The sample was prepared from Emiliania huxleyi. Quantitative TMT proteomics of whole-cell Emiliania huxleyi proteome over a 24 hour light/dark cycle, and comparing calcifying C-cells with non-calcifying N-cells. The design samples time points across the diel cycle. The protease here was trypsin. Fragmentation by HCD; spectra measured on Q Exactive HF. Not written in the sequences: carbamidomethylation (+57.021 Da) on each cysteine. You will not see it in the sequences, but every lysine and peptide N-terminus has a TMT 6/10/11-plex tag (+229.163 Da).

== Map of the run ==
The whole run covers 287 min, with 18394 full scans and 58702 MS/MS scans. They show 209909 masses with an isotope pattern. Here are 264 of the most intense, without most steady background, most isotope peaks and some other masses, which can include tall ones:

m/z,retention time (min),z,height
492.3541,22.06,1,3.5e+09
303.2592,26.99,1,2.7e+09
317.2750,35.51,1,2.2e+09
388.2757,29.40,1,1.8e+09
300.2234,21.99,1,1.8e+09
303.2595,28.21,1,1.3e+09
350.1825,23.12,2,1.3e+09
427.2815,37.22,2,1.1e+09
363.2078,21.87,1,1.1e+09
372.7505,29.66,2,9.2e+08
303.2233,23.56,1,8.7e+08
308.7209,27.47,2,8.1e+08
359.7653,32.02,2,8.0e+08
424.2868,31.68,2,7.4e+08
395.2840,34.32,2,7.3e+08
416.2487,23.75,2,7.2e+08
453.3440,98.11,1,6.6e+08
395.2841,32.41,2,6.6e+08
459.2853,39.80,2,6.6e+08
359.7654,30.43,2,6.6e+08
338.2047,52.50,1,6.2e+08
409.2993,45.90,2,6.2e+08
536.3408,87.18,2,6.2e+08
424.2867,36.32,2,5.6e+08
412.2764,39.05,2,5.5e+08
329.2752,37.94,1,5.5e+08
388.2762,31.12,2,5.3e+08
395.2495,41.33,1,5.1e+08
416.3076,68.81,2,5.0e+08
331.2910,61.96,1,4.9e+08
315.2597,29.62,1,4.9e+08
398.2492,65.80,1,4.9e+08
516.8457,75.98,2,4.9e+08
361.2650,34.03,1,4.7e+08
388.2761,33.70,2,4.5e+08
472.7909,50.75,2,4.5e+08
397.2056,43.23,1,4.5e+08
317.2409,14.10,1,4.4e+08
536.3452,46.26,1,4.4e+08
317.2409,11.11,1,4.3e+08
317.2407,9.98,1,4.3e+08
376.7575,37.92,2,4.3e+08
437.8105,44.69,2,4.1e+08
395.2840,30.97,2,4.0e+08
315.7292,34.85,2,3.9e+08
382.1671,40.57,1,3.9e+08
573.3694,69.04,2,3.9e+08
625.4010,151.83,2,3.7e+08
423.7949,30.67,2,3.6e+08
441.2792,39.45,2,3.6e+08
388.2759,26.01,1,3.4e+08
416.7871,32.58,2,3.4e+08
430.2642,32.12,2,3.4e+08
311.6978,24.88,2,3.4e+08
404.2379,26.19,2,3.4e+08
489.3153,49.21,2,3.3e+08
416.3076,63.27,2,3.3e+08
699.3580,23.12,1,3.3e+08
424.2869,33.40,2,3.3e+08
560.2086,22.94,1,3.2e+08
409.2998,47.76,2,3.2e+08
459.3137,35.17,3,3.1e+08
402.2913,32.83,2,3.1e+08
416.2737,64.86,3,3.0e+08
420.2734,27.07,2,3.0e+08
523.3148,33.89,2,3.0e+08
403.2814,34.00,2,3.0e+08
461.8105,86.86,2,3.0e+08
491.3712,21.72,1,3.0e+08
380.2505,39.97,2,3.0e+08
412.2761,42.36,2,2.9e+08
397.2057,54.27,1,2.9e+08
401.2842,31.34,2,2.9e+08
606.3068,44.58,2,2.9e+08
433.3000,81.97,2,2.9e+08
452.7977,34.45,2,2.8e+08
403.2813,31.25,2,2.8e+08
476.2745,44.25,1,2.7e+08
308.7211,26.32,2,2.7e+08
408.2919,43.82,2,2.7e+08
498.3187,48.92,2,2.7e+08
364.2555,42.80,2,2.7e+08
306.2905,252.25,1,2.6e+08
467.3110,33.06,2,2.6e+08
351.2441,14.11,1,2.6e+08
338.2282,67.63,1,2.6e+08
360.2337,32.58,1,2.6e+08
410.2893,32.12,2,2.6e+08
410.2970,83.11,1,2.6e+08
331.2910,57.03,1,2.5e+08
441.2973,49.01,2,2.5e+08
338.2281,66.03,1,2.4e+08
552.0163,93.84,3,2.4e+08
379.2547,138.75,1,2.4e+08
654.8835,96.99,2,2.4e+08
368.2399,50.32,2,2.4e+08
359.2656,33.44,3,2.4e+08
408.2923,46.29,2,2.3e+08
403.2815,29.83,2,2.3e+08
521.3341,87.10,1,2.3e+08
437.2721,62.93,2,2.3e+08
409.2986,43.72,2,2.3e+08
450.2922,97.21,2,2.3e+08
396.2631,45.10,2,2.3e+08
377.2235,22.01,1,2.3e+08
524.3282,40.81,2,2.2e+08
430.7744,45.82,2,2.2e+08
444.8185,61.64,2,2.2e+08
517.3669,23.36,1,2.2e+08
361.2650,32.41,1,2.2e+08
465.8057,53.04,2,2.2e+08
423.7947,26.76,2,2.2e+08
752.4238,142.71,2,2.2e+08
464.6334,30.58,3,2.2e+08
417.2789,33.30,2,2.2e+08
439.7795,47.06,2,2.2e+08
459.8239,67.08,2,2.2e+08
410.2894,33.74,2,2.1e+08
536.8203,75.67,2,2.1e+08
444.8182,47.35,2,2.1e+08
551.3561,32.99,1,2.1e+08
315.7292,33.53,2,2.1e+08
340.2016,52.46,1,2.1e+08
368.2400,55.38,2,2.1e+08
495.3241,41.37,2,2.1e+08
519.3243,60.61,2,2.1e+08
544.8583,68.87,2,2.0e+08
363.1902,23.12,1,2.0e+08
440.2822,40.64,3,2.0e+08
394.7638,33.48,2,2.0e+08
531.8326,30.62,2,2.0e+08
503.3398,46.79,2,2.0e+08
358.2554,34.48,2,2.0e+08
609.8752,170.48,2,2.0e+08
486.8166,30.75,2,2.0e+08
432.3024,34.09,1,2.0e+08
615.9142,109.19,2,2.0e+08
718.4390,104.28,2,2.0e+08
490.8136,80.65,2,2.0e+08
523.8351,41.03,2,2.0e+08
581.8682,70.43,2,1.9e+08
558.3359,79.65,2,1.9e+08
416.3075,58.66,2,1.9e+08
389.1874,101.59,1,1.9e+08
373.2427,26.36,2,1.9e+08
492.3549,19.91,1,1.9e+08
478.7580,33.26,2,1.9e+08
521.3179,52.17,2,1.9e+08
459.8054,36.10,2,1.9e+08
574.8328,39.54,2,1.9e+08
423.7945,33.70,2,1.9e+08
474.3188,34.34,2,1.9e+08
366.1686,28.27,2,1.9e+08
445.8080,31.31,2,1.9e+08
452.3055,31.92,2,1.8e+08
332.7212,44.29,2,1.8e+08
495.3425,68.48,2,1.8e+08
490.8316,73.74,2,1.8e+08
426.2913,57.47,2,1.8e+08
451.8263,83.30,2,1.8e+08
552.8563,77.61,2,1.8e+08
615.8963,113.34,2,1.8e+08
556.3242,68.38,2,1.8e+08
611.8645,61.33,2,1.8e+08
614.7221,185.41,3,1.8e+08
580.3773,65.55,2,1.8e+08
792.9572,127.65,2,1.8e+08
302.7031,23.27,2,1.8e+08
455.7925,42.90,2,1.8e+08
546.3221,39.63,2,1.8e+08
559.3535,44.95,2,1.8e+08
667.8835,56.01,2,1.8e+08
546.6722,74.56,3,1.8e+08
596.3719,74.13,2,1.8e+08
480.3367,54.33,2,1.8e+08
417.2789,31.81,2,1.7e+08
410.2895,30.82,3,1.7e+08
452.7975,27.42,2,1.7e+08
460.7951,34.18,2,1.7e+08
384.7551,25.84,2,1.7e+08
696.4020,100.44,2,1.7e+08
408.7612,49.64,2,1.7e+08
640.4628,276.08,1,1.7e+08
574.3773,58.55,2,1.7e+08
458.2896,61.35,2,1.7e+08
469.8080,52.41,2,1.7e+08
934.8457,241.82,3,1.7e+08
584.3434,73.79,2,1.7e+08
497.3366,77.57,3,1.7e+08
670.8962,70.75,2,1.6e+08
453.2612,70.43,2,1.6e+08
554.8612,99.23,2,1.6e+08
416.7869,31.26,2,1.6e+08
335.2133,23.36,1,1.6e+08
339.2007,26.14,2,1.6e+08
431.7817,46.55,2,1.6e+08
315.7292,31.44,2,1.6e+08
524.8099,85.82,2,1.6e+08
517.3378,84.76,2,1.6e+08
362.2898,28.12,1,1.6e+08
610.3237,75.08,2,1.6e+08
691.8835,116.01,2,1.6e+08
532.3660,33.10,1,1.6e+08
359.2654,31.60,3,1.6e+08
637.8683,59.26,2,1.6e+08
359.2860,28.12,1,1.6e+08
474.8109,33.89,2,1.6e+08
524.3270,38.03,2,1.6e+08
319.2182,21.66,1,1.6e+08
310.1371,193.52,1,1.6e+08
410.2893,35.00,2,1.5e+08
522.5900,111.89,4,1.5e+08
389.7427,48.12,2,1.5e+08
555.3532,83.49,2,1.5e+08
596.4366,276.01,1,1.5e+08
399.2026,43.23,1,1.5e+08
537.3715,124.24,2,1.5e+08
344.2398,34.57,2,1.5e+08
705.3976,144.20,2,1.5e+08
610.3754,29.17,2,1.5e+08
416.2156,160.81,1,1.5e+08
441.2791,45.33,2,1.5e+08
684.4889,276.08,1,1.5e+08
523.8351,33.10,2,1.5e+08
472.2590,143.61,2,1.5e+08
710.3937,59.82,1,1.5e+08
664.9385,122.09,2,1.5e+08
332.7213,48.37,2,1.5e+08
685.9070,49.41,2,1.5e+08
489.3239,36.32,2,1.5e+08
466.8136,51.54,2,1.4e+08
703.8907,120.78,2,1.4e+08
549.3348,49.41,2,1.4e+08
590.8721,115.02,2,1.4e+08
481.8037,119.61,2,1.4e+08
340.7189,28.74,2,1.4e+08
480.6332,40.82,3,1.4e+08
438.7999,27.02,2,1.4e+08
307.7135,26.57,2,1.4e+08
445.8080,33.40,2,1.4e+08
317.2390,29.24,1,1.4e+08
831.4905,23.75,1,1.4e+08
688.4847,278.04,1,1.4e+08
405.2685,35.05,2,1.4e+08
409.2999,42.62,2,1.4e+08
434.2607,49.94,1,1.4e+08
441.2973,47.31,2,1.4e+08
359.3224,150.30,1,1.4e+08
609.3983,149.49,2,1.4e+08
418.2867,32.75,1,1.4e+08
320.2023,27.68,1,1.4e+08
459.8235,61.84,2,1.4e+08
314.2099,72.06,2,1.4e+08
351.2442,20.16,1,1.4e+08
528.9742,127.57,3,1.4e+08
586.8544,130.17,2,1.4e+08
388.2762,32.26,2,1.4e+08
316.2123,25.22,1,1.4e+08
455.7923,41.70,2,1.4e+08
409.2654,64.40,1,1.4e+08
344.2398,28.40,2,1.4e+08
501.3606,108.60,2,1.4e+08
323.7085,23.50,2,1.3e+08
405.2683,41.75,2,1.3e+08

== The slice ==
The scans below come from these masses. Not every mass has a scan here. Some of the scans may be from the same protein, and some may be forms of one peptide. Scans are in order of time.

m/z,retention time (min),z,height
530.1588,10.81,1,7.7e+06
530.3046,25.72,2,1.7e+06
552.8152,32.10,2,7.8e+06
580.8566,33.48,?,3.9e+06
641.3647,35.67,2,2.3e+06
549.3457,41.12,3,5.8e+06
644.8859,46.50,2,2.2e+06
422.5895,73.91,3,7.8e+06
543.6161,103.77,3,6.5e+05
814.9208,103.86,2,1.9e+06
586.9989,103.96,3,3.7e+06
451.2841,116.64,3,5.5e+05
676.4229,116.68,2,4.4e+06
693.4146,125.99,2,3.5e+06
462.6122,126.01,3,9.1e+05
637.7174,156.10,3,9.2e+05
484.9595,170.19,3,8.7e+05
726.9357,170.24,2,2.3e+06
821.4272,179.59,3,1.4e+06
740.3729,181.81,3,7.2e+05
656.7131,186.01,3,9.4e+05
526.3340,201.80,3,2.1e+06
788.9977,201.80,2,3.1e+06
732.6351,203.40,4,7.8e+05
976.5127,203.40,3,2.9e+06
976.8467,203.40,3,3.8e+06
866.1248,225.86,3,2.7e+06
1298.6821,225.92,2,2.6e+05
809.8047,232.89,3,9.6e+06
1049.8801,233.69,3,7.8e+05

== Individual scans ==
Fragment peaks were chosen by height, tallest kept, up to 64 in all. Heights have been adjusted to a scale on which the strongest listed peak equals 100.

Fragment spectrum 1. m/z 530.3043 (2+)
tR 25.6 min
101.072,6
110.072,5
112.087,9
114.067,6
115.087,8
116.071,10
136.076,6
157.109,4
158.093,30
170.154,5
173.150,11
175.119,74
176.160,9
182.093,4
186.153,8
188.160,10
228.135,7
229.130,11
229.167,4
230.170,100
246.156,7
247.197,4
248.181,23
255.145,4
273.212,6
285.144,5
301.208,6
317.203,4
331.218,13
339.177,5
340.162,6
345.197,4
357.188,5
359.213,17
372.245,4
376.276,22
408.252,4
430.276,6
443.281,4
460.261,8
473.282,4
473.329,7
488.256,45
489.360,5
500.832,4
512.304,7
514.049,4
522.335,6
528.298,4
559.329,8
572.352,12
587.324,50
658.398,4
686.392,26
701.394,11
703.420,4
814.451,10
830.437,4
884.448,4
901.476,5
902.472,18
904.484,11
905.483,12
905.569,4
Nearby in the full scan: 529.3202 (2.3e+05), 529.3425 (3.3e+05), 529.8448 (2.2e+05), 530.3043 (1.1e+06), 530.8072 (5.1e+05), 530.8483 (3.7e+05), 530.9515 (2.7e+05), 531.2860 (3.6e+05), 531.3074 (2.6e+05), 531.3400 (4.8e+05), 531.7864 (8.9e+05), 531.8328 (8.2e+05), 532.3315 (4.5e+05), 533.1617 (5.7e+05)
Candidates, best first: {"EEVVQAR": "fairly confident, 90%"}
From: Uncharacterized protein (EHUX00137_LOCUS5654, A0A7S3W1M0)
Interpreted peaks:
  175.119 y1
  246.156 y2
  473.282 y4
  572.352 y5
  701.394 y6
  359.213 b1
  488.256 b2
  587.324 b3
  686.392 b4
  814.451 b5
  157.109 y1-H2O
  158.093 y1-NH3
  229.130 y2-NH3
  357.188 y3-NH3
  331.218 a1
  460.261 a2
  559.329 a3
  658.398 a4
  228.135 internal-VQ
  101.072 imm. Q
  112.087 imm. R-NH3
  230.170 tag ion

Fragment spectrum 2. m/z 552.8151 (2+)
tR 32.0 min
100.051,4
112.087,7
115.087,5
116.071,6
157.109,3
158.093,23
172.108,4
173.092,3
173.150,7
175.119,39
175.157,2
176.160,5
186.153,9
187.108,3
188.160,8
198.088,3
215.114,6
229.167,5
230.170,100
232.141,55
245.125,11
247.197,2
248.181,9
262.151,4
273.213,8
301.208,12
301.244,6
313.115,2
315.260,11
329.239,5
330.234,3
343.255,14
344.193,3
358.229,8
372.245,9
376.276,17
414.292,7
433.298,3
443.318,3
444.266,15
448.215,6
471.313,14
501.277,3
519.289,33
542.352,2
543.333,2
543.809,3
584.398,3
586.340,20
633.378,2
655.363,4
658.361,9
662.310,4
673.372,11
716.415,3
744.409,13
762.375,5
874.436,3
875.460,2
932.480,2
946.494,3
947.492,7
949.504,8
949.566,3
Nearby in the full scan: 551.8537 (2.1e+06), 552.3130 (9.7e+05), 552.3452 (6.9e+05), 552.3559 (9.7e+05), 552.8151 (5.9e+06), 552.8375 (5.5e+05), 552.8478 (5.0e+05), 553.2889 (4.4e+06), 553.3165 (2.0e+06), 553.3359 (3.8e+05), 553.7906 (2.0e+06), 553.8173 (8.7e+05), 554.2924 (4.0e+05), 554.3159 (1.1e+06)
Candidates, best first: {"LAGDSAVSR": "confident, 99%"}
From: GUN4-like domain-containing protein (EHUX00137_LOCUS2250, A0A7S3RI77)
Interpreted peaks:
  175.119 y1
  262.151 y2
  519.289 y5
  762.375 y8
  343.255 b1
  414.292 b2
  471.313 b3
  586.340 b4
  673.372 b5
  744.409 b6
  157.109 y1-H2O
  158.093 y1-NH3
  245.125 y2-NH3
  344.193 y3-NH3
  501.277 y5-H2O
  655.363 b5-H2O
  315.260 a1
  443.318 a3
  716.415 a6
  543.809 precursor-H2O^2+
  112.087 imm. R-NH3
  230.170 tag ion
Probably mixed in: VDVDTDGR, charge 2, m/z 553.29; its peaks: y2 232.141, b2 444.266, y4 448.215, b3 543.333, b4 658.361, y6 662.310, b6 874.436

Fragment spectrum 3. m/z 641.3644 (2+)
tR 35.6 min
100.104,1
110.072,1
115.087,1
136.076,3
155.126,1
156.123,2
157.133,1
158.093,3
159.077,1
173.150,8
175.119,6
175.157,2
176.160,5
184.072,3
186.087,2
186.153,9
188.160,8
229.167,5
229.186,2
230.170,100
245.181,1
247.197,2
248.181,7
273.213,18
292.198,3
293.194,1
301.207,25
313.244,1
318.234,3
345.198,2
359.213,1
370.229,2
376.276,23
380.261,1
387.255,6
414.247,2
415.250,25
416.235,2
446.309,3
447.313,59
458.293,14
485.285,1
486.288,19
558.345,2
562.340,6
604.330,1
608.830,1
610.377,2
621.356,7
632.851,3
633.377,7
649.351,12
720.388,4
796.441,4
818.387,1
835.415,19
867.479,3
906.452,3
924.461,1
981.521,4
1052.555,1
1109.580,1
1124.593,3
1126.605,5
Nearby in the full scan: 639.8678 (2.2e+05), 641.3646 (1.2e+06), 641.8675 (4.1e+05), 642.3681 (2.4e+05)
Candidates, best first: {"ANAYADAK": "confident, 99%"}
From: Ribosomal protein L19 (EHUX00137_LOCUS46405, A0A6U8PYB4)
Interpreted peaks:
  376.276 y1
  447.313 y2
  562.340 y3
  633.377 y4
  796.441 y5
  867.479 y6
  981.521 y7
  301.207 b1
  415.250 b2
  486.288 b3
  649.351 b4
  720.388 b5
  835.415 b6
  906.452 b7
  818.387 b6-NH3
  273.213 a1
  387.255 a2
  458.293 a3
  621.356 a4
  632.851 precursor-NH3^2+
  158.093 internal-NA-CO
  186.087 internal-NA
  136.076 imm. Y
  230.170 tag ion

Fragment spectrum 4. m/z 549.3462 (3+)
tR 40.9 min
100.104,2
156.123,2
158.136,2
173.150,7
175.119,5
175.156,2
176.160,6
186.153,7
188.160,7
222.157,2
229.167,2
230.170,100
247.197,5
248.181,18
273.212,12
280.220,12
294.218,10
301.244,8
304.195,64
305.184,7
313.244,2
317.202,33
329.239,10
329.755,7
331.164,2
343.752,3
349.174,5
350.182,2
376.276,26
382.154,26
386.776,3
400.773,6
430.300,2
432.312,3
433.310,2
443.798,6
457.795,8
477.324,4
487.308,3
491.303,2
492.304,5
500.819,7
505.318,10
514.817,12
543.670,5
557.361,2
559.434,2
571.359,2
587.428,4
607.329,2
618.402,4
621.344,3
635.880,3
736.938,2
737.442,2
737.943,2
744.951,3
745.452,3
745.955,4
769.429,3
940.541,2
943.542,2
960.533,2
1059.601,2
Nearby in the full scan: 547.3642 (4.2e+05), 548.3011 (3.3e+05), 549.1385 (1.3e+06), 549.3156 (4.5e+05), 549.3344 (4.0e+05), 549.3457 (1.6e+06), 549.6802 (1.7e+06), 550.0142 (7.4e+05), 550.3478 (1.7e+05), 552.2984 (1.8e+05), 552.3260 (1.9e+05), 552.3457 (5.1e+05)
Candidates, best first: {"KVNNNLEK": "confident, 99%"}
From: GUN4-like domain-containing protein (EHUX00137_LOCUS2250, A0A7S3RI77)
Interpreted peaks:
  376.276 y1
  505.318 y2
  618.402 y3
  960.533 y6
  1059.601 y7
  587.428 b1
  294.218 b1^2+
  343.752 b2^2+
  400.773 b3^2+
  457.795 b4^2+
  514.817 b5^2+
  571.359 b6^2+
  635.880 b7^2+
  487.308 y2-H2O
  559.434 a1
  543.670 precursor-NH3^3+
  230.170 tag ion

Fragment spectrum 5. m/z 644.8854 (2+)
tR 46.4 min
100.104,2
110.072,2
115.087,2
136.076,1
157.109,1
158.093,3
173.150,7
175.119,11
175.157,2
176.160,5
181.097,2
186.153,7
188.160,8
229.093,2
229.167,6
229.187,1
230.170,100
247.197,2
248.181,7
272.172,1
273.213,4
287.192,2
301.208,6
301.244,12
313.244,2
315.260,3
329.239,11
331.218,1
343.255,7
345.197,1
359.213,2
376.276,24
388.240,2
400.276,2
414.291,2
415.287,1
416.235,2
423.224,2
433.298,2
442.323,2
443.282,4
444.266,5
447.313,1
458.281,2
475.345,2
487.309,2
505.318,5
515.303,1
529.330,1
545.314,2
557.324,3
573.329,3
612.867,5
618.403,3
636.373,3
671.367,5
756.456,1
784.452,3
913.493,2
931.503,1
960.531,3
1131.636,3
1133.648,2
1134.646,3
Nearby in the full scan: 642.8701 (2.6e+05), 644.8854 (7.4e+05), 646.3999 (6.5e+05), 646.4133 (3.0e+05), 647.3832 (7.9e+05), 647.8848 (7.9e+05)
Compared with scan 4, the neutral mass is about 357.26 Da lighter. Shared peaks include that scan's y1, y2, y3 and y6.
Candidates, best first: {"VNNNLEK": "confident, 99%"}
From: GUN4-like domain-containing protein (EHUX00137_LOCUS2250, A0A7S3RI77)
Interpreted peaks:
  376.276 y1
  505.318 y2
  618.403 y3
  960.531 y6
  329.239 b1
  443.282 b2
  557.324 b3
  671.367 b4
  784.452 b5
  913.493 b6
  487.309 y2-H2O
  301.244 a1
  415.287 a2
  529.330 a3
  756.456 a5
  636.373 precursor-NH3^2+
  230.170 tag ion

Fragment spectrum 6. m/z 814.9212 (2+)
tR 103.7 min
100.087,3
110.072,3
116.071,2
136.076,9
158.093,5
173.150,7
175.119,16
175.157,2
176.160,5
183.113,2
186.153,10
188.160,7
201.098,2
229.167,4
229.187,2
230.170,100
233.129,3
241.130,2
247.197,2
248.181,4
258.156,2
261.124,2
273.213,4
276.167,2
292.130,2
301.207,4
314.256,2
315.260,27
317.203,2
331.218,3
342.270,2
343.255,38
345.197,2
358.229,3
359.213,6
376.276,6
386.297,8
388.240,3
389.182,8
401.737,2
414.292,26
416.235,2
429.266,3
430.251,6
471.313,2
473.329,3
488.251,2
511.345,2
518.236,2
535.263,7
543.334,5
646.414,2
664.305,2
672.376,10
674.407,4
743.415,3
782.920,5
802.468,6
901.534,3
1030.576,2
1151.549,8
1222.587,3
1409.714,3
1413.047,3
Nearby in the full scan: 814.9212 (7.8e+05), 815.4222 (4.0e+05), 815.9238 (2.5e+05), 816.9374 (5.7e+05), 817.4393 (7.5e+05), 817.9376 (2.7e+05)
Candidates, best first: {"LAPYQVENYM(+15.99)R": "fairly confident, 90%"}
From: Cyclic nucleotide-binding domain-containing protein (EMIHUDRAFT_452928, R1DDV4)
Interpreted peaks:
  175.119 y1
  343.255 b1
  414.292 b2
  511.345 b3
  674.407 b4
  802.468 b5
  901.534 b6
  1030.576 b7
  158.093 y1-NH3
  258.156 y2-CH4SO
  535.263 y4-CH4SO
  664.305 y5-CH4SO
  1151.549 y9-CH4SO
  1222.587 y10-CH4SO
  315.260 a1
  386.297 a2
  646.414 a4
  782.920 precursor-CH4SO^2+
  389.182 internal-PYQ
  488.251 internal-PYQV
  136.076 imm. Y
  230.170 tag ion

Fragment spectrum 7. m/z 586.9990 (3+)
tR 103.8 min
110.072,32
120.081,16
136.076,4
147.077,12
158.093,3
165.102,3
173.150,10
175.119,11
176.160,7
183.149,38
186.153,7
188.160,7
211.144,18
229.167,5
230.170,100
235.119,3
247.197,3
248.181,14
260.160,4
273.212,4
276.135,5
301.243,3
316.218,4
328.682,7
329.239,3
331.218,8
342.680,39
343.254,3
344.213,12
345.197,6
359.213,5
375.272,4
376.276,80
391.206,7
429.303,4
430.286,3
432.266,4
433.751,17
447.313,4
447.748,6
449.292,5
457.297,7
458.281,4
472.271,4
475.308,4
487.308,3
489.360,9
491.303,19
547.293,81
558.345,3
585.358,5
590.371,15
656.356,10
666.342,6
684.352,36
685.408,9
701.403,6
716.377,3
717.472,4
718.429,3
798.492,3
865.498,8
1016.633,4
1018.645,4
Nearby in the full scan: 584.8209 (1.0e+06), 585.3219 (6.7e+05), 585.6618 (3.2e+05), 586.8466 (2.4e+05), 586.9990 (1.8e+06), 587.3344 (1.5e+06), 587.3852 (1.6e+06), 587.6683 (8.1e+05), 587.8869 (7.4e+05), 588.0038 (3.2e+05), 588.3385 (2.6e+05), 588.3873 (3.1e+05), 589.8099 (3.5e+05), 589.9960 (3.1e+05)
Candidates, best first: {"TTDHPLFQVDK": "confident, 99%"}
From: Uncharacterized protein (EHUX00137_LOCUS5654, A0A7S3W1M0)
Interpreted peaks:
  376.276 y1
  491.303 y2
  590.371 y3
  718.429 y4
  865.498 y5
  331.218 b1
  432.266 b2
  547.293 b3
  684.352 b4
  342.680 b4^2+
  391.206 b5^2+
  447.748 b6^2+
  701.403 y4-NH3
  666.342 b4-H2O
  656.356 a4
  183.149 internal-PL-CO
  211.144 internal-PL
  235.119 internal-HP
  276.135 internal-FQ
  110.072 imm. H
  120.081 imm. F
  230.170 tag ion

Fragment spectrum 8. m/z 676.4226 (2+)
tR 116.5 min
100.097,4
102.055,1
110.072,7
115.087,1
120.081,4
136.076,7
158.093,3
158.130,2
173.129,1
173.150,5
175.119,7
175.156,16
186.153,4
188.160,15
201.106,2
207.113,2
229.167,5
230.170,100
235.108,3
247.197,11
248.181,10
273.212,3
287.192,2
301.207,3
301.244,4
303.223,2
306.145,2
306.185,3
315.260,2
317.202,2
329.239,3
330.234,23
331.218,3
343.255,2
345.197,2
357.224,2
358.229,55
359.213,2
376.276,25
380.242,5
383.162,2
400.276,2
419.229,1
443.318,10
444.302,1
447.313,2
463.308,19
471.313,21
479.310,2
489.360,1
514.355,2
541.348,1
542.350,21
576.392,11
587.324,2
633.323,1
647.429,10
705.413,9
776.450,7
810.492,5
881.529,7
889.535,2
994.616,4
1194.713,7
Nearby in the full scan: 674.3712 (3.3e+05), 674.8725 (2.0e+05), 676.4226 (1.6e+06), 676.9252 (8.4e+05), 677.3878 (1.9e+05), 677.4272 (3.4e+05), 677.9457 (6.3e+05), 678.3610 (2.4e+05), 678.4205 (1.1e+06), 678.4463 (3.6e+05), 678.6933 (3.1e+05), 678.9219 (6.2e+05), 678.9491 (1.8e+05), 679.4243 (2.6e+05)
Candidates, best first: {"AQLYALSK": "confident, 99%"}
From: NADPH--hemoprotein reductase (EMIHUDRAFT_452377, R1DAL8)
Interpreted peaks:
  376.276 y1
  463.308 y2
  576.392 y3
  647.429 y4
  810.492 y5
  301.207 b1
  542.350 b3
  705.413 b4
  776.450 b5
  889.535 b6
  273.212 a1
  514.355 a3
  136.076 imm. Y
  230.170 tag ion

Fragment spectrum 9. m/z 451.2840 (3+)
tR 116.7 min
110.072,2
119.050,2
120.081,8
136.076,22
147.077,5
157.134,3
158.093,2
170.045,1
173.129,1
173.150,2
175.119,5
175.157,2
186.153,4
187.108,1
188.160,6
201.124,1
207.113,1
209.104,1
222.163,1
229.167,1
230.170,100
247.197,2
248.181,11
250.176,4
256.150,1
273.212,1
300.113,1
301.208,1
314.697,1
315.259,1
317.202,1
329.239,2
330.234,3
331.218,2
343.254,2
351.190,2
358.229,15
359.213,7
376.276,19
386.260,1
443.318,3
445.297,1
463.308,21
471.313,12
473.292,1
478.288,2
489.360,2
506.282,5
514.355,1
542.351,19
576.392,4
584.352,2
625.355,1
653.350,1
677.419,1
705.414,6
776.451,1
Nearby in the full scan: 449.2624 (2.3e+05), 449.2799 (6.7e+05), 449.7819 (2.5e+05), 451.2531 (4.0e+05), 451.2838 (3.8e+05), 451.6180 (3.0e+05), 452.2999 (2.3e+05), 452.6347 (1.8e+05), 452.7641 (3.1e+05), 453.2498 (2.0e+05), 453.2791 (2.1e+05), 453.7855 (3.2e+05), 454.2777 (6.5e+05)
Same neutral mass as scan 8, in a different charge state and at about the same time. Recurring here: that scan's b1, b3, b4, b5, y1, y2 and y3.
Candidates, best first: {"AQLYALSK": "confident, 99%"}
From: NADPH--hemoprotein reductase (EMIHUDRAFT_452377, R1DAL8)
Interpreted peaks:
  376.276 y1
  463.308 y2
  576.392 y3
  301.208 b1
  542.351 b3
  705.414 b4
  776.451 b5
  445.297 y2-H2O
  273.212 a1
  514.355 a3
  677.419 a4
  136.076 imm. Y
  230.170 tag ion

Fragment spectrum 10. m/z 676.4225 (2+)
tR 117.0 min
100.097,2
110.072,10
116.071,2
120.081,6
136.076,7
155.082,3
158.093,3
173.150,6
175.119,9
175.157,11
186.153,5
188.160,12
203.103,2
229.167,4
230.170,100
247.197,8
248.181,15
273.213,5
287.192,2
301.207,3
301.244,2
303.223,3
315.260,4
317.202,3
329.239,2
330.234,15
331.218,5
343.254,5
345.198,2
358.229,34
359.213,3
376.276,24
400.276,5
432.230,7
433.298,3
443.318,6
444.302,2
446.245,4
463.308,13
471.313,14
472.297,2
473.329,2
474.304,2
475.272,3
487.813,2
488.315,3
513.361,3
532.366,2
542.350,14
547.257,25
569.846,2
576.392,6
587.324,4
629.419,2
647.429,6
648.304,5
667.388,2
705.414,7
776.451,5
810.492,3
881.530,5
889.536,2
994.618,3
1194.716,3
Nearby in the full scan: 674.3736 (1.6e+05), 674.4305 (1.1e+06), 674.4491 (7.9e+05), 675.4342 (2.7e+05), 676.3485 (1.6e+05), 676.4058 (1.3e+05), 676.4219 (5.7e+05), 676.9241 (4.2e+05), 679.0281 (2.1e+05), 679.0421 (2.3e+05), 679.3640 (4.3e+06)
The same precursor as scan 8. Recurring here: that scan's b4, b5, b6, y1, y2, y3, y4 and y5.
Candidates, best first: {"AQLYALSK": "confident, 99%"}
From: NADPH--hemoprotein reductase (EMIHUDRAFT_452377, R1DAL8)
Interpreted peaks:
  376.276 y1
  463.308 y2
  576.392 y3
  647.429 y4
  810.492 y5
  301.207 b1
  542.350 b3
  705.414 b4
  776.451 b5
  889.536 b6
  629.419 y4-H2O
  273.213 a1
  136.076 imm. Y
  230.170 tag ion

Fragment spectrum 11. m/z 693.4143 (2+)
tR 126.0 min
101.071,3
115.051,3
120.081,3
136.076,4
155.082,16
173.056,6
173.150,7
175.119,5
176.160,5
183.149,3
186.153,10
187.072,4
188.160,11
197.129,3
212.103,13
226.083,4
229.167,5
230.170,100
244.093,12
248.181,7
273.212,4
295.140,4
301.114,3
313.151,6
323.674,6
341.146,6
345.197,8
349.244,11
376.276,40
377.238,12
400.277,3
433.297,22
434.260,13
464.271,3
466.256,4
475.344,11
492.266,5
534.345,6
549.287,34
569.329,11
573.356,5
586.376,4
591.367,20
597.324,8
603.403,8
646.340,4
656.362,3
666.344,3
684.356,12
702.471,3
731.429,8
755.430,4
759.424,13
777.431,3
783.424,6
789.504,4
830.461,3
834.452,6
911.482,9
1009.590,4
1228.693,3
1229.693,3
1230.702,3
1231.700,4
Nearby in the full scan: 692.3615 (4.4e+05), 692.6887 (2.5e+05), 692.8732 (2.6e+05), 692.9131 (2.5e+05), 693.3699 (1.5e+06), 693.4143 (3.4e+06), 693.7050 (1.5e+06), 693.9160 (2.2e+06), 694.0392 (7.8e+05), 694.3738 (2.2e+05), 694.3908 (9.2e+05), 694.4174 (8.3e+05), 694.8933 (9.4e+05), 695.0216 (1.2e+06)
Candidates, best first: {"FGYSVQVK": "confident, 99%"}
From: GUN4-like domain-containing protein (EHUX00137_LOCUS2250, A0A7S3RI77)
Interpreted peaks:
  376.276 y1
  475.344 y2
  603.403 y3
  702.471 y4
  789.504 y5
  1009.590 y7
  377.238 b1
  434.260 b2
  597.324 b3
  684.356 b4
  783.424 b5
  911.482 b6
  586.376 y3-NH3
  666.344 b4-H2O
  349.244 a1
  569.329 a3
  656.362 a4
  755.430 a5
  101.071 imm. Q
  120.081 imm. F
  136.076 imm. Y
  230.170 tag ion

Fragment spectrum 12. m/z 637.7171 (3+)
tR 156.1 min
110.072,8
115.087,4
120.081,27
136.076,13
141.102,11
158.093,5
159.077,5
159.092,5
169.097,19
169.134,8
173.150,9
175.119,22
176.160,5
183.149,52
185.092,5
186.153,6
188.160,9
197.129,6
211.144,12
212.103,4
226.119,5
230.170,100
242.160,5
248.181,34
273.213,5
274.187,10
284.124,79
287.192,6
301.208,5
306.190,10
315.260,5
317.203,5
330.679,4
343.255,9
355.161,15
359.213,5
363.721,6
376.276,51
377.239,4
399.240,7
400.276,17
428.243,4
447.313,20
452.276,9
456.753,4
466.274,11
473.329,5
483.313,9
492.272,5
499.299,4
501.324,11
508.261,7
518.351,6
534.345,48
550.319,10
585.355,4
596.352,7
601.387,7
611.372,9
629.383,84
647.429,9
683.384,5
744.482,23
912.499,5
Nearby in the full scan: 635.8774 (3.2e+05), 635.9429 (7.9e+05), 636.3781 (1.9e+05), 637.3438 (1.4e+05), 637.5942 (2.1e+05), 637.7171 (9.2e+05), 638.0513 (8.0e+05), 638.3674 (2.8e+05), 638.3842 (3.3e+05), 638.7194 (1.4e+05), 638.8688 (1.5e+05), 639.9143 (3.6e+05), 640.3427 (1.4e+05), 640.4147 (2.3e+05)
Candidates, best first: {"GLTQPADAALPISAK": "confident, 99%"}
From: Cyclic nucleotide-binding domain-containing protein (EMIHUDRAFT_452928, R1DDV4)
Interpreted peaks:
  376.276 y1
  447.313 y2
  534.345 y3
  647.429 y4
  744.482 y5
  287.192 b1
  400.276 b2
  501.324 b3
  629.383 b4
  912.499 b7
  483.313 b3-H2O
  611.372 b4-H2O
  473.329 a3
  601.387 a4
  284.124 internal-PAD
  355.161 internal-PADA
  230.170 tag ion

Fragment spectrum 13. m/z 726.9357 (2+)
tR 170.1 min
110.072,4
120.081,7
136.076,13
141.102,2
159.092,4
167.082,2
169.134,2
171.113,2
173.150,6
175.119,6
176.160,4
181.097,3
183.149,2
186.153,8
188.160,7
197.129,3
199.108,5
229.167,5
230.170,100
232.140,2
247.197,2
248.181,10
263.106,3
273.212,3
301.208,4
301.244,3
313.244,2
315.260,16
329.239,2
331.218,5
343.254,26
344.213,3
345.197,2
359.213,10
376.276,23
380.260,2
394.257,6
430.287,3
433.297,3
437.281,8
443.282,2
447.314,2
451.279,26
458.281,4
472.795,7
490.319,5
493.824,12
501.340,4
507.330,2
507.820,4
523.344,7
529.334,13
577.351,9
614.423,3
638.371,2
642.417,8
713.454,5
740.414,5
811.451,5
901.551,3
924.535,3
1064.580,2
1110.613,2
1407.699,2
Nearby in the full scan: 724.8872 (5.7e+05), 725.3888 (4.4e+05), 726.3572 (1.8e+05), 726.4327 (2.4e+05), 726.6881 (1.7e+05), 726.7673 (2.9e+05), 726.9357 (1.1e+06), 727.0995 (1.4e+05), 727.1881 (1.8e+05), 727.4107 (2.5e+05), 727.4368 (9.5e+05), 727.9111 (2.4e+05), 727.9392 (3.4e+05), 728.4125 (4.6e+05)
Candidates, best first: {"LWLAYSGGK": "confident, 99%"}
From: GUN4-like domain-containing protein (EHUX00137_LOCUS2250, A0A7S3RI77)
Interpreted peaks:
  376.276 y1
  433.297 y2
  490.319 y3
  577.351 y4
  740.414 y5
  811.451 y6
  924.535 y7
  1110.613 y8
  343.254 b1
  529.334 b2
  642.417 b3
  713.454 b4
  315.260 a1
  501.340 a2
  614.423 a3
  136.076 imm. Y
  159.092 imm. W
  230.170 tag ion

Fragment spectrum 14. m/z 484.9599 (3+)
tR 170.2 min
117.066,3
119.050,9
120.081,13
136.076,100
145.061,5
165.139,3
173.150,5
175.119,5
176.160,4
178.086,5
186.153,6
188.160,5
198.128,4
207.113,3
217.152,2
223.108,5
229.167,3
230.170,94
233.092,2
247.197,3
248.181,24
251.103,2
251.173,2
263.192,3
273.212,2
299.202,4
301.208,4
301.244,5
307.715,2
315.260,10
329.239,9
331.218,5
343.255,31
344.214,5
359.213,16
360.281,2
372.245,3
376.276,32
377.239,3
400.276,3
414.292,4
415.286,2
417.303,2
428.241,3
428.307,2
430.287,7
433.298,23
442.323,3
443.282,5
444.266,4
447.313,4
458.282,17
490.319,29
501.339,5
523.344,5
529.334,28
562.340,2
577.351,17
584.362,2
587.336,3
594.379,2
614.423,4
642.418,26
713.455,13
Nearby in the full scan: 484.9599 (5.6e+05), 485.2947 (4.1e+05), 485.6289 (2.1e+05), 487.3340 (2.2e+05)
Same neutral mass as scan 13, at another charge and at about the same time. Shared peaks include that scan's b1, b2, b3, b4, y1, y2, y3 and y4.
Candidates, best first: {"LWLAYSGGK": "confident, 99%"}
From: GUN4-like domain-containing protein (EHUX00137_LOCUS2250, A0A7S3RI77)
Interpreted peaks:
  376.276 y1
  433.298 y2
  217.152 y2^2+
  490.319 y3
  577.351 y4
  343.255 b1
  529.334 b2
  642.418 b3
  713.455 b4
  415.286 y2-H2O
  315.260 a1
  501.339 a2
  614.423 a3
  117.066 internal-SG-CO
  145.061 internal-SG
  223.108 internal-YS-CO
  233.092 internal-YS-H2O
  251.103 internal-YS
  136.076 imm. Y
  230.170 tag ion

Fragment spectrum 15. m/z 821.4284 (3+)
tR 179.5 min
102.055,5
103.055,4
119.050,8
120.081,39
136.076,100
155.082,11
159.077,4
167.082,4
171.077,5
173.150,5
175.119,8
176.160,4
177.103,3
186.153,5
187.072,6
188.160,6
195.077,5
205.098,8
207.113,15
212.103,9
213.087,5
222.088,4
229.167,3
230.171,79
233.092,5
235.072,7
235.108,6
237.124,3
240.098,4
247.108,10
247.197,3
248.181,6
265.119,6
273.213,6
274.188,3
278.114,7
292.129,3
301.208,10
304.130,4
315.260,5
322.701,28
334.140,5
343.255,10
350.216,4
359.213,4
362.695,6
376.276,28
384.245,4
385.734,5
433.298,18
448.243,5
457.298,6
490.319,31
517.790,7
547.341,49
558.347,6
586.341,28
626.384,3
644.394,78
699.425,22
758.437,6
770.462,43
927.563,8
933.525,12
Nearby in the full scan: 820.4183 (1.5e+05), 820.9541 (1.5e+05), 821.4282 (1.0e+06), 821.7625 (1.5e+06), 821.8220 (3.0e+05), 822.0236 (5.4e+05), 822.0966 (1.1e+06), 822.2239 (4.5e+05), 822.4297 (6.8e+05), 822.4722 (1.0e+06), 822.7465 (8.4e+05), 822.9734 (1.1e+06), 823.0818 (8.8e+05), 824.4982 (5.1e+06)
Candidates, best first: {"INELAYTSSFGEYNPGGGK": "confident, 99%"}
From: Uncharacterized protein (EHUX00137_LOCUS5654, A0A7S3W1M0)
Interpreted peaks:
  376.276 y1
  433.298 y2
  490.319 y3
  547.341 y4
  644.394 y5
  322.701 y5^2+
  758.437 y6
  343.255 b1
  457.298 b2
  586.341 b3
  699.425 b4
  770.462 b5
  933.525 b6
  315.260 a1
  558.347 a3
  155.082 internal-PG
  159.077 internal-GE-CO
  177.103 internal-FG-CO
  187.072 internal-GE
  205.098 internal-FG
  207.113 internal-AY-CO
  212.103 internal-NP
  235.108 internal-AY
  237.124 internal-YT-CO
  247.108 internal-YT-H2O
  265.119 internal-YT
  278.114 internal-YN
  292.129 internal-SFG
  334.140 internal-FGE
  102.055 imm. E
  120.081 imm. F
  136.076 imm. Y
  230.171 tag ion

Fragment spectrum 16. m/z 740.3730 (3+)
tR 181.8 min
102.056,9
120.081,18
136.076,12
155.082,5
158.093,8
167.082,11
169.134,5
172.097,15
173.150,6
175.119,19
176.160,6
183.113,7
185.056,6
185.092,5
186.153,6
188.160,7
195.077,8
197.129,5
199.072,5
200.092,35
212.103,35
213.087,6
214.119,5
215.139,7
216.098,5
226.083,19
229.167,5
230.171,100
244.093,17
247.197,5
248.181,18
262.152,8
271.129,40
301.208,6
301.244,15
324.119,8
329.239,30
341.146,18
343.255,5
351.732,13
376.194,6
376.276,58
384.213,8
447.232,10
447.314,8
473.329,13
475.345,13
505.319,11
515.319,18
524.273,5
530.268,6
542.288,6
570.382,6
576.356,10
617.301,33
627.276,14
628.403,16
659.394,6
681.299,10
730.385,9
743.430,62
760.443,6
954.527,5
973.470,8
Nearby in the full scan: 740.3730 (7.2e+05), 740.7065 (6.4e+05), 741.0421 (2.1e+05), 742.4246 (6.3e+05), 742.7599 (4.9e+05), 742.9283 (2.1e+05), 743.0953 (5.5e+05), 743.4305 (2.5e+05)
Candidates, best first: {"VWLDPNEVNEISM(+15.99)ANSR": "confident, 99%"}
From: Ribosomal protein L19 (EHUX00137_LOCUS46405, A0A6U8PYB4)
Interpreted peaks:
  175.119 y1
  262.152 y2
  376.194 y3
  447.232 y4
  681.299 y6
  329.239 b1
  515.319 b2
  628.403 b3
  743.430 b4
  954.527 b6
  158.093 y1-NH3
  530.268 y5-CH4SO
  617.301 y6-CH4SO
  730.385 y7-CH4SO
  973.470 y9-CH4SO
  301.244 a1
  341.146 internal-PNE
  102.056 imm. E
  230.171 tag ion

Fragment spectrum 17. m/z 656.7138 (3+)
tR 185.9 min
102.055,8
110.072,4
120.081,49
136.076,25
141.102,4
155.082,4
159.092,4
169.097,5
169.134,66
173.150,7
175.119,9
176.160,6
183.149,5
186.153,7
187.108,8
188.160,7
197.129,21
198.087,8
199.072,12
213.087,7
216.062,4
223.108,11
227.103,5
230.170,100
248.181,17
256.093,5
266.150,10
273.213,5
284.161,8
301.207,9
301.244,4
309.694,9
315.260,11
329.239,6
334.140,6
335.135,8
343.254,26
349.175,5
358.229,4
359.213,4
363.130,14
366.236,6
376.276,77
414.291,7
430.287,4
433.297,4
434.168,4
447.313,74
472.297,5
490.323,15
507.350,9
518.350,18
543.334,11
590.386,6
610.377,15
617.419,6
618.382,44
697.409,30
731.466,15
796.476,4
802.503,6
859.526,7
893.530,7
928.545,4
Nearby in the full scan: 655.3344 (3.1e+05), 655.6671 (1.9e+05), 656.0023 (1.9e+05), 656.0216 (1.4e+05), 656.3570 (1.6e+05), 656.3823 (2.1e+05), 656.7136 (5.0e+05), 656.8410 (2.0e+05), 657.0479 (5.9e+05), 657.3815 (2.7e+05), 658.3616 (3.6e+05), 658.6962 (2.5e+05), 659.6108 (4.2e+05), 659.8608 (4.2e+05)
Candidates, best first: {"LFQLAGSEPVSYAK": "confident, 99%"}
From: Cyclic nucleotide-binding domain-containing protein (EMIHUDRAFT_452928, R1DDV4)
Interpreted peaks:
  376.276 y1
  447.313 y2
  610.377 y3
  697.409 y4
  796.476 y5
  893.530 y6
  343.254 b1
  490.323 b2
  618.382 b3
  731.466 b4
  802.503 b5
  859.526 b6
  430.287 y2-NH3
  928.545 b7-H2O
  315.260 a1
  590.386 a3
  169.097 internal-VS-H2O
  169.134 internal-PV-CO
  187.108 internal-VS
  197.129 internal-PV
  227.103 internal-EP
  266.150 internal-PVS-H2O
  284.161 internal-PVS
  102.055 imm. E
  120.081 imm. F
  136.076 imm. Y
  230.170 tag ion

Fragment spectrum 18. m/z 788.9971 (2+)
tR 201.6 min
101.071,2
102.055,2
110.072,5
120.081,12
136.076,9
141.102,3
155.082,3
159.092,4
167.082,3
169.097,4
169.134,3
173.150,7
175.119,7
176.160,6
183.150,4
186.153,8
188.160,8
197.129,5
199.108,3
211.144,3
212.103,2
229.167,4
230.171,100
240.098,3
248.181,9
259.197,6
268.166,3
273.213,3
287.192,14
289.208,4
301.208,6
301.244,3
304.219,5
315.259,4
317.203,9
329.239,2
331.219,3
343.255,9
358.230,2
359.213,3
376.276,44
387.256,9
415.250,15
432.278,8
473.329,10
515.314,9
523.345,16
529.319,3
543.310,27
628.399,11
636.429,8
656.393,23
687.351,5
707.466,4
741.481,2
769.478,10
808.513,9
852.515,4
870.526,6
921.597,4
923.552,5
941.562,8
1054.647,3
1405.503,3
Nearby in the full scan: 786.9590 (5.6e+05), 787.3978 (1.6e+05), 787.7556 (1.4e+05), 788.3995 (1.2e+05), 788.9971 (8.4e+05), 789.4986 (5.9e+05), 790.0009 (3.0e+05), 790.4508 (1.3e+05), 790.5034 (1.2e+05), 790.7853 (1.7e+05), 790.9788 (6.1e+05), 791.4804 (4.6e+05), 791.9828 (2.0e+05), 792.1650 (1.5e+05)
Candidates, best first: {"GQQLITALFK": "confident, 99%"}
From: GUN4-like domain-containing protein (EHUX00137_LOCUS2250, A0A7S3RI77)
Interpreted peaks:
  376.276 y1
  523.345 y2
  636.429 y3
  707.466 y4
  808.513 y5
  921.597 y6
  287.192 b1
  415.250 b2
  543.310 b3
  656.393 b4
  769.478 b5
  870.526 b6
  941.562 b7
  1054.647 b8
  852.515 b6-H2O
  923.552 b7-H2O
  259.197 a1
  387.256 a2
  515.314 a3
  628.399 a4
  741.481 a5
  101.071 imm. Q
  120.081 imm. F
  230.171 tag ion

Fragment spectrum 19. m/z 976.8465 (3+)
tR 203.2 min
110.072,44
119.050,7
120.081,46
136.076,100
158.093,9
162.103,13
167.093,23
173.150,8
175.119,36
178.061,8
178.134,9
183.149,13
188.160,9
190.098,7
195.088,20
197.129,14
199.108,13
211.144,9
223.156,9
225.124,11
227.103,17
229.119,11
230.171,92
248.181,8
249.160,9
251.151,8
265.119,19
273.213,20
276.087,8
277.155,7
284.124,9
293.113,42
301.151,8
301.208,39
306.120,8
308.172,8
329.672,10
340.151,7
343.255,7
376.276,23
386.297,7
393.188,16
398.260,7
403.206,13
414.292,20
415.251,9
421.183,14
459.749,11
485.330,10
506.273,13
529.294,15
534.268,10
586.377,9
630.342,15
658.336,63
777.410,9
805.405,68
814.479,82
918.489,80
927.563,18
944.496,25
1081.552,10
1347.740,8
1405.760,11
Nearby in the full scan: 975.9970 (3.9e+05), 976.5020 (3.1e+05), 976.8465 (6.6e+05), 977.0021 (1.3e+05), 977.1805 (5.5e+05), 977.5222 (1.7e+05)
Candidates, best first: {"ANNEFIYELDAAPEGHLPLTNTLR isolated at M+1": "fairly confident, 90%"}
From: GUN4-like domain-containing protein (EHUX00137_LOCUS2250, A0A7S3RI77)
Interpreted peaks:
  175.119 y1
  814.479 y7
  927.563 y8
  1347.740 y12
  301.208 b1
  415.251 b2
  529.294 b3
  658.336 b4
  805.405 b5
  918.489 b6
  1081.552 b7
  158.093 y1-NH3
  273.213 a1
  630.342 a4
  777.410 a5
  167.093 internal-GH-CO
  183.149 internal-LP-CO
  195.088 internal-GH
  199.108 internal-PE-CO
  211.144 internal-LP
  223.156 internal-HL-CO
  227.103 internal-PE
  229.119 internal-LD
  249.160 internal-IY-CO
  251.151 internal-HL
  265.119 internal-YE-CO
  277.155 internal-IY
  284.124 internal-PEG
  293.113 internal-YE
  308.172 internal-GHL
  421.183 internal-PEGH
  534.268 internal-PEGHL
  110.072 imm. H
  120.081 imm. F
  136.076 imm. Y
  230.171 tag ion

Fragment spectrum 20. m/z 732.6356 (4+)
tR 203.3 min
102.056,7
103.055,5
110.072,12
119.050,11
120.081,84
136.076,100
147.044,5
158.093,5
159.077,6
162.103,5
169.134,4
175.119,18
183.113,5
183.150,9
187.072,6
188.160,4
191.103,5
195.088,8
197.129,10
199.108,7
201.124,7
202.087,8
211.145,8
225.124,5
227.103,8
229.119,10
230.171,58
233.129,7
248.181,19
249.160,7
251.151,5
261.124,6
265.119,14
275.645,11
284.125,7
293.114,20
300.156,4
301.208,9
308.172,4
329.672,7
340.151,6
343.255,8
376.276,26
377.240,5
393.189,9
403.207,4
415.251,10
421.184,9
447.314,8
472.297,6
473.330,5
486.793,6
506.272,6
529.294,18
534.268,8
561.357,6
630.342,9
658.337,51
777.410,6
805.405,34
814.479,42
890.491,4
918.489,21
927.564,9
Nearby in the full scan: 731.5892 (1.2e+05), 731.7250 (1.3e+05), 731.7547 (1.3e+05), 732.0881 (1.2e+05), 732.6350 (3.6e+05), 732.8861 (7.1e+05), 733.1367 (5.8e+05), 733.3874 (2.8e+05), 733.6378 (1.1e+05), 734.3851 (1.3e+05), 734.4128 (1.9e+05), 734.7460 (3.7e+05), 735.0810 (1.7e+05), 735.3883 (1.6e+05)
Candidates, best first: {"ANNEFIYELDAAPEGHLPLTNTLR": "fairly confident, 90%"}
From: GUN4-like domain-containing protein (EHUX00137_LOCUS2250, A0A7S3RI77)
Interpreted peaks:
  175.119 y1
  814.479 y7
  927.564 y8
  301.208 b1
  415.251 b2
  529.294 b3
  658.337 b4
  805.405 b5
  918.489 b6
  158.093 y1-NH3
  630.342 a4
  777.410 a5
  890.491 a6
  159.077 internal-DA-CO
  183.150 internal-LP-CO
  187.072 internal-DA
  195.088 internal-GH
  199.108 internal-PE-CO
  201.124 internal-LD-CO
  211.145 internal-LP
  227.103 internal-PE
  229.119 internal-LD
  251.151 internal-HL
  265.119 internal-YE-CO
  284.125 internal-PEG
  293.114 internal-YE
  300.156 internal-LDA
  308.172 internal-GHL
  421.184 internal-PEGH
  534.268 internal-PEGHL
  102.056 imm. E
  110.072 imm. H
  120.081 imm. F
  136.076 imm. Y
  230.171 tag ion

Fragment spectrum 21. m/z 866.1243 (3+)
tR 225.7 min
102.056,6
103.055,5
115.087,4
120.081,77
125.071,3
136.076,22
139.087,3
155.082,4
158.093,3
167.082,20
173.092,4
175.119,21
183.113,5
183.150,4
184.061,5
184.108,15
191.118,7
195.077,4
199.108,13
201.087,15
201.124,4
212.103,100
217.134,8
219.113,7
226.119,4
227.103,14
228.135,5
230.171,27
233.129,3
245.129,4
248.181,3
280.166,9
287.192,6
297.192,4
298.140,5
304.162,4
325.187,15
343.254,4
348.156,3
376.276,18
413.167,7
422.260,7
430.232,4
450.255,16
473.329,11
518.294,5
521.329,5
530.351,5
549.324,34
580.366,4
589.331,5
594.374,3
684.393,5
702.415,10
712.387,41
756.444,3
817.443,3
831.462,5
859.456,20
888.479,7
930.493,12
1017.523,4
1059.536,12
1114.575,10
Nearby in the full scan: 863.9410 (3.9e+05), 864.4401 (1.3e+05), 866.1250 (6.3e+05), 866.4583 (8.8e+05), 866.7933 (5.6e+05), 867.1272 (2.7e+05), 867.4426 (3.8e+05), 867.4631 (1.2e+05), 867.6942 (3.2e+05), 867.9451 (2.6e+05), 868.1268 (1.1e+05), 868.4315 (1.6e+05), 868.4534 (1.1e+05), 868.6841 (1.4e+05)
Candidates, best first: {"GYVYFAEVPNLPEADLATIER": "confident, 99%"}
From: GUN4-like domain-containing protein (EHUX00137_LOCUS2250, A0A7S3RI77)
Interpreted peaks:
  175.119 y1
  304.162 y2
  518.294 y4
  589.331 y5
  702.415 y6
  817.443 y7
  888.479 y8
  1017.523 y9
  1114.575 y10
  287.192 b1
  450.255 b2
  549.324 b3
  712.387 b4
  859.456 b5
  930.493 b6
  1059.536 b7
  158.093 y1-NH3
  422.260 a2
  521.329 a3
  684.393 a4
  831.462 a5
  155.082 internal-AT-H2O
  173.092 internal-AT
  184.108 internal-PN-CO
  191.118 internal-FA-CO
  199.108 internal-PE-CO
  201.087 internal-AE
  212.103 internal-PN
  219.113 internal-FA
  227.103 internal-PE
  228.135 internal-NL
  298.140 internal-PEA
  325.187 internal-PNL
  348.156 internal-FAE
  413.167 internal-PEAD
  102.056 imm. E
  120.081 imm. F
  136.076 imm. Y
  230.171 tag ion

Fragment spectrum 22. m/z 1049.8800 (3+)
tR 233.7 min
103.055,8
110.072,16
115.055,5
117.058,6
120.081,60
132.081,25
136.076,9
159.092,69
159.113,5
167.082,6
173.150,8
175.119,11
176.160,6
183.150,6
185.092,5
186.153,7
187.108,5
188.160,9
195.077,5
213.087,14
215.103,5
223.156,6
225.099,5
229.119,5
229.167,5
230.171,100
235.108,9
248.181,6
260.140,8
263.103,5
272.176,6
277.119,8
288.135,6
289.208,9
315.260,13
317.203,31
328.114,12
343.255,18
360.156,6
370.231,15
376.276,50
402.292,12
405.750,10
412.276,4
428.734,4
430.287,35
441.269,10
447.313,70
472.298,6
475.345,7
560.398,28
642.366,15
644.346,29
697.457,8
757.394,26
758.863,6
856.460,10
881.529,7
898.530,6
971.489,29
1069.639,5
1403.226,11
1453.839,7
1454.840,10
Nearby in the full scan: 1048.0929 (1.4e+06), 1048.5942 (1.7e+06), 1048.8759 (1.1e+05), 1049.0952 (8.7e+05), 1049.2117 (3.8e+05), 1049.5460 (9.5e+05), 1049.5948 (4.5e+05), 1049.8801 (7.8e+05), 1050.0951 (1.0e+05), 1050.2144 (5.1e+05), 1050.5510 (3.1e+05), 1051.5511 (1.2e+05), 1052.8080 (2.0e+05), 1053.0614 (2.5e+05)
Candidates, best first: {"SLPDDVDFETWIDSVEGLNSHIAK isolated at M+2": "fairly confident, 90%"}
From: Uncharacterized protein (EHUX00137_LOCUS5654, A0A7S3W1M0)
Interpreted peaks:
  376.276 y1
  447.313 y2
  560.398 y3
  697.457 y4
  898.530 y6
  317.203 b1
  430.287 b2
  642.366 b4
  757.394 b5
  856.460 b6
  971.489 b7
  412.276 b2-H2O
  289.208 a1
  402.292 a2
  159.113 internal-SV-CO
  185.092 internal-PD-CO
  187.108 internal-SV
  213.087 internal-PD
  215.103 internal-DV
  225.099 internal-SH
  229.119 internal-ID
  235.108 internal-DF-CO
  260.140 internal-TW-CO
  263.103 internal-DF
  277.119 internal-FE
  288.135 internal-TW
  328.114 internal-PDD
  110.072 imm. H
  120.081 imm. F
  159.092 imm. W
  230.171 tag ion

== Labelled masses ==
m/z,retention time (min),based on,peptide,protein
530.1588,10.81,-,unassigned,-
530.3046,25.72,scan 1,EEVVQAR,Uncharacterized protein (A0A7S3W1M0)
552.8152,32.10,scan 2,LAGDSAVSR,GUN4-like domain-containing protein (A0A7S3RI77)
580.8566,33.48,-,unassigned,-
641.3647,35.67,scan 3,ANAYADAK,Ribosomal protein L19 (A0A6U8PYB4)
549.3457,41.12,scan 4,KVNNNLEK,GUN4-like domain-containing protein (A0A7S3RI77)
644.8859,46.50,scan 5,VNNNLEK,GUN4-like domain-containing protein (A0A7S3RI77)
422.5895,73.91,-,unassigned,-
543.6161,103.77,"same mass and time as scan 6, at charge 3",LAPYQVENYM(+15.99)R,Cyclic nucleotide-binding domain-containing protein (R1DDV4)
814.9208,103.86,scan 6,LAPYQVENYM(+15.99)R,Cyclic nucleotide-binding domain-containing protein (R1DDV4)
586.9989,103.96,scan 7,TTDHPLFQVDK,Uncharacterized protein (A0A7S3W1M0)
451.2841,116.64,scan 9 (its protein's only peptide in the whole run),AQLYALSK,NADPH--hemoprotein reductase (R1DAL8) (rests on one peptide)
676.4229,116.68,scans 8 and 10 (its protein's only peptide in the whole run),AQLYALSK,NADPH--hemoprotein reductase (R1DAL8) (rests on one peptide)
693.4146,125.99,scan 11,FGYSVQVK,GUN4-like domain-containing protein (A0A7S3RI77)
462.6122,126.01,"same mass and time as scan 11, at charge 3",FGYSVQVK,GUN4-like domain-containing protein (A0A7S3RI77)
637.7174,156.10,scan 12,GLTQPADAALPISAK,Cyclic nucleotide-binding domain-containing protein (R1DDV4)
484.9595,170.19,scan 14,LWLAYSGGK,GUN4-like domain-containing protein (A0A7S3RI77)
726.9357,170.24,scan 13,LWLAYSGGK,GUN4-like domain-containing protein (A0A7S3RI77)
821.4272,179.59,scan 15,INELAYTSSFGEYNPGGGK,Uncharacterized protein (A0A7S3W1M0)
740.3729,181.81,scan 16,VWLDPNEVNEISM(+15.99)ANSR,Ribosomal protein L19 (A0A6U8PYB4)
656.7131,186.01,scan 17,LFQLAGSEPVSYAK,Cyclic nucleotide-binding domain-containing protein (R1DDV4)
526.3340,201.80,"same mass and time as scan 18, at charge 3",GQQLITALFK,GUN4-like domain-containing protein (A0A7S3RI77)
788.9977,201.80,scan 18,GQQLITALFK,GUN4-like domain-containing protein (A0A7S3RI77)
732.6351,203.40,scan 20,ANNEFIYELDAAPEGHLPLTNTLR,GUN4-like domain-containing protein (A0A7S3RI77)
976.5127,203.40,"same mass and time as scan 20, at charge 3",ANNEFIYELDAAPEGHLPLTNTLR,GUN4-like domain-containing protein (A0A7S3RI77)
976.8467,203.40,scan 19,ANNEFIYELDAAPEGHLPLTNTLR isolated at M+1,GUN4-like domain-containing protein (A0A7S3RI77)
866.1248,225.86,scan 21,GYVYFAEVPNLPEADLATIER,GUN4-like domain-containing protein (A0A7S3RI77)
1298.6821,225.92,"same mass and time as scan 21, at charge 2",GYVYFAEVPNLPEADLATIER,GUN4-like domain-containing protein (A0A7S3RI77)
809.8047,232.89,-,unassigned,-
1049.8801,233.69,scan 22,SLPDDVDFETWIDSVEGLNSHIAK isolated at M+2,Uncharacterized protein (A0A7S3W1M0)

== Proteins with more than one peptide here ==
- Scans 1, 7, 15 and 22: 4 peptides of Uncharacterized protein (EHUX00137_LOCUS5654, A0A7S3W1M0). These scans cover residues 129-139, 147-189 and 201-207 of its 219 residues.
- Scans 2, 4, 5, 11, 13, 14, 18, 19, 20 and 21: 8 peptides of GUN4-like domain-containing protein (EHUX00137_LOCUS2250, A0A7S3RI77). These scans cover residues 97-143, 149-156 and 178-211 of its 221 residues.
- Scans 3 and 16: 2 peptides of Ribosomal protein L19 (EHUX00137_LOCUS46405, A0A6U8PYB4). These scans cover residues 23-39 and 64-71 of its 211 residues.
- Scans 6, 12 and 17: 3 peptides of Cyclic nucleotide-binding domain-containing protein (EMIHUDRAFT_452928, R1DDV4). These scans cover residues 64-74, 183-196 and 361-375 of its 661 residues.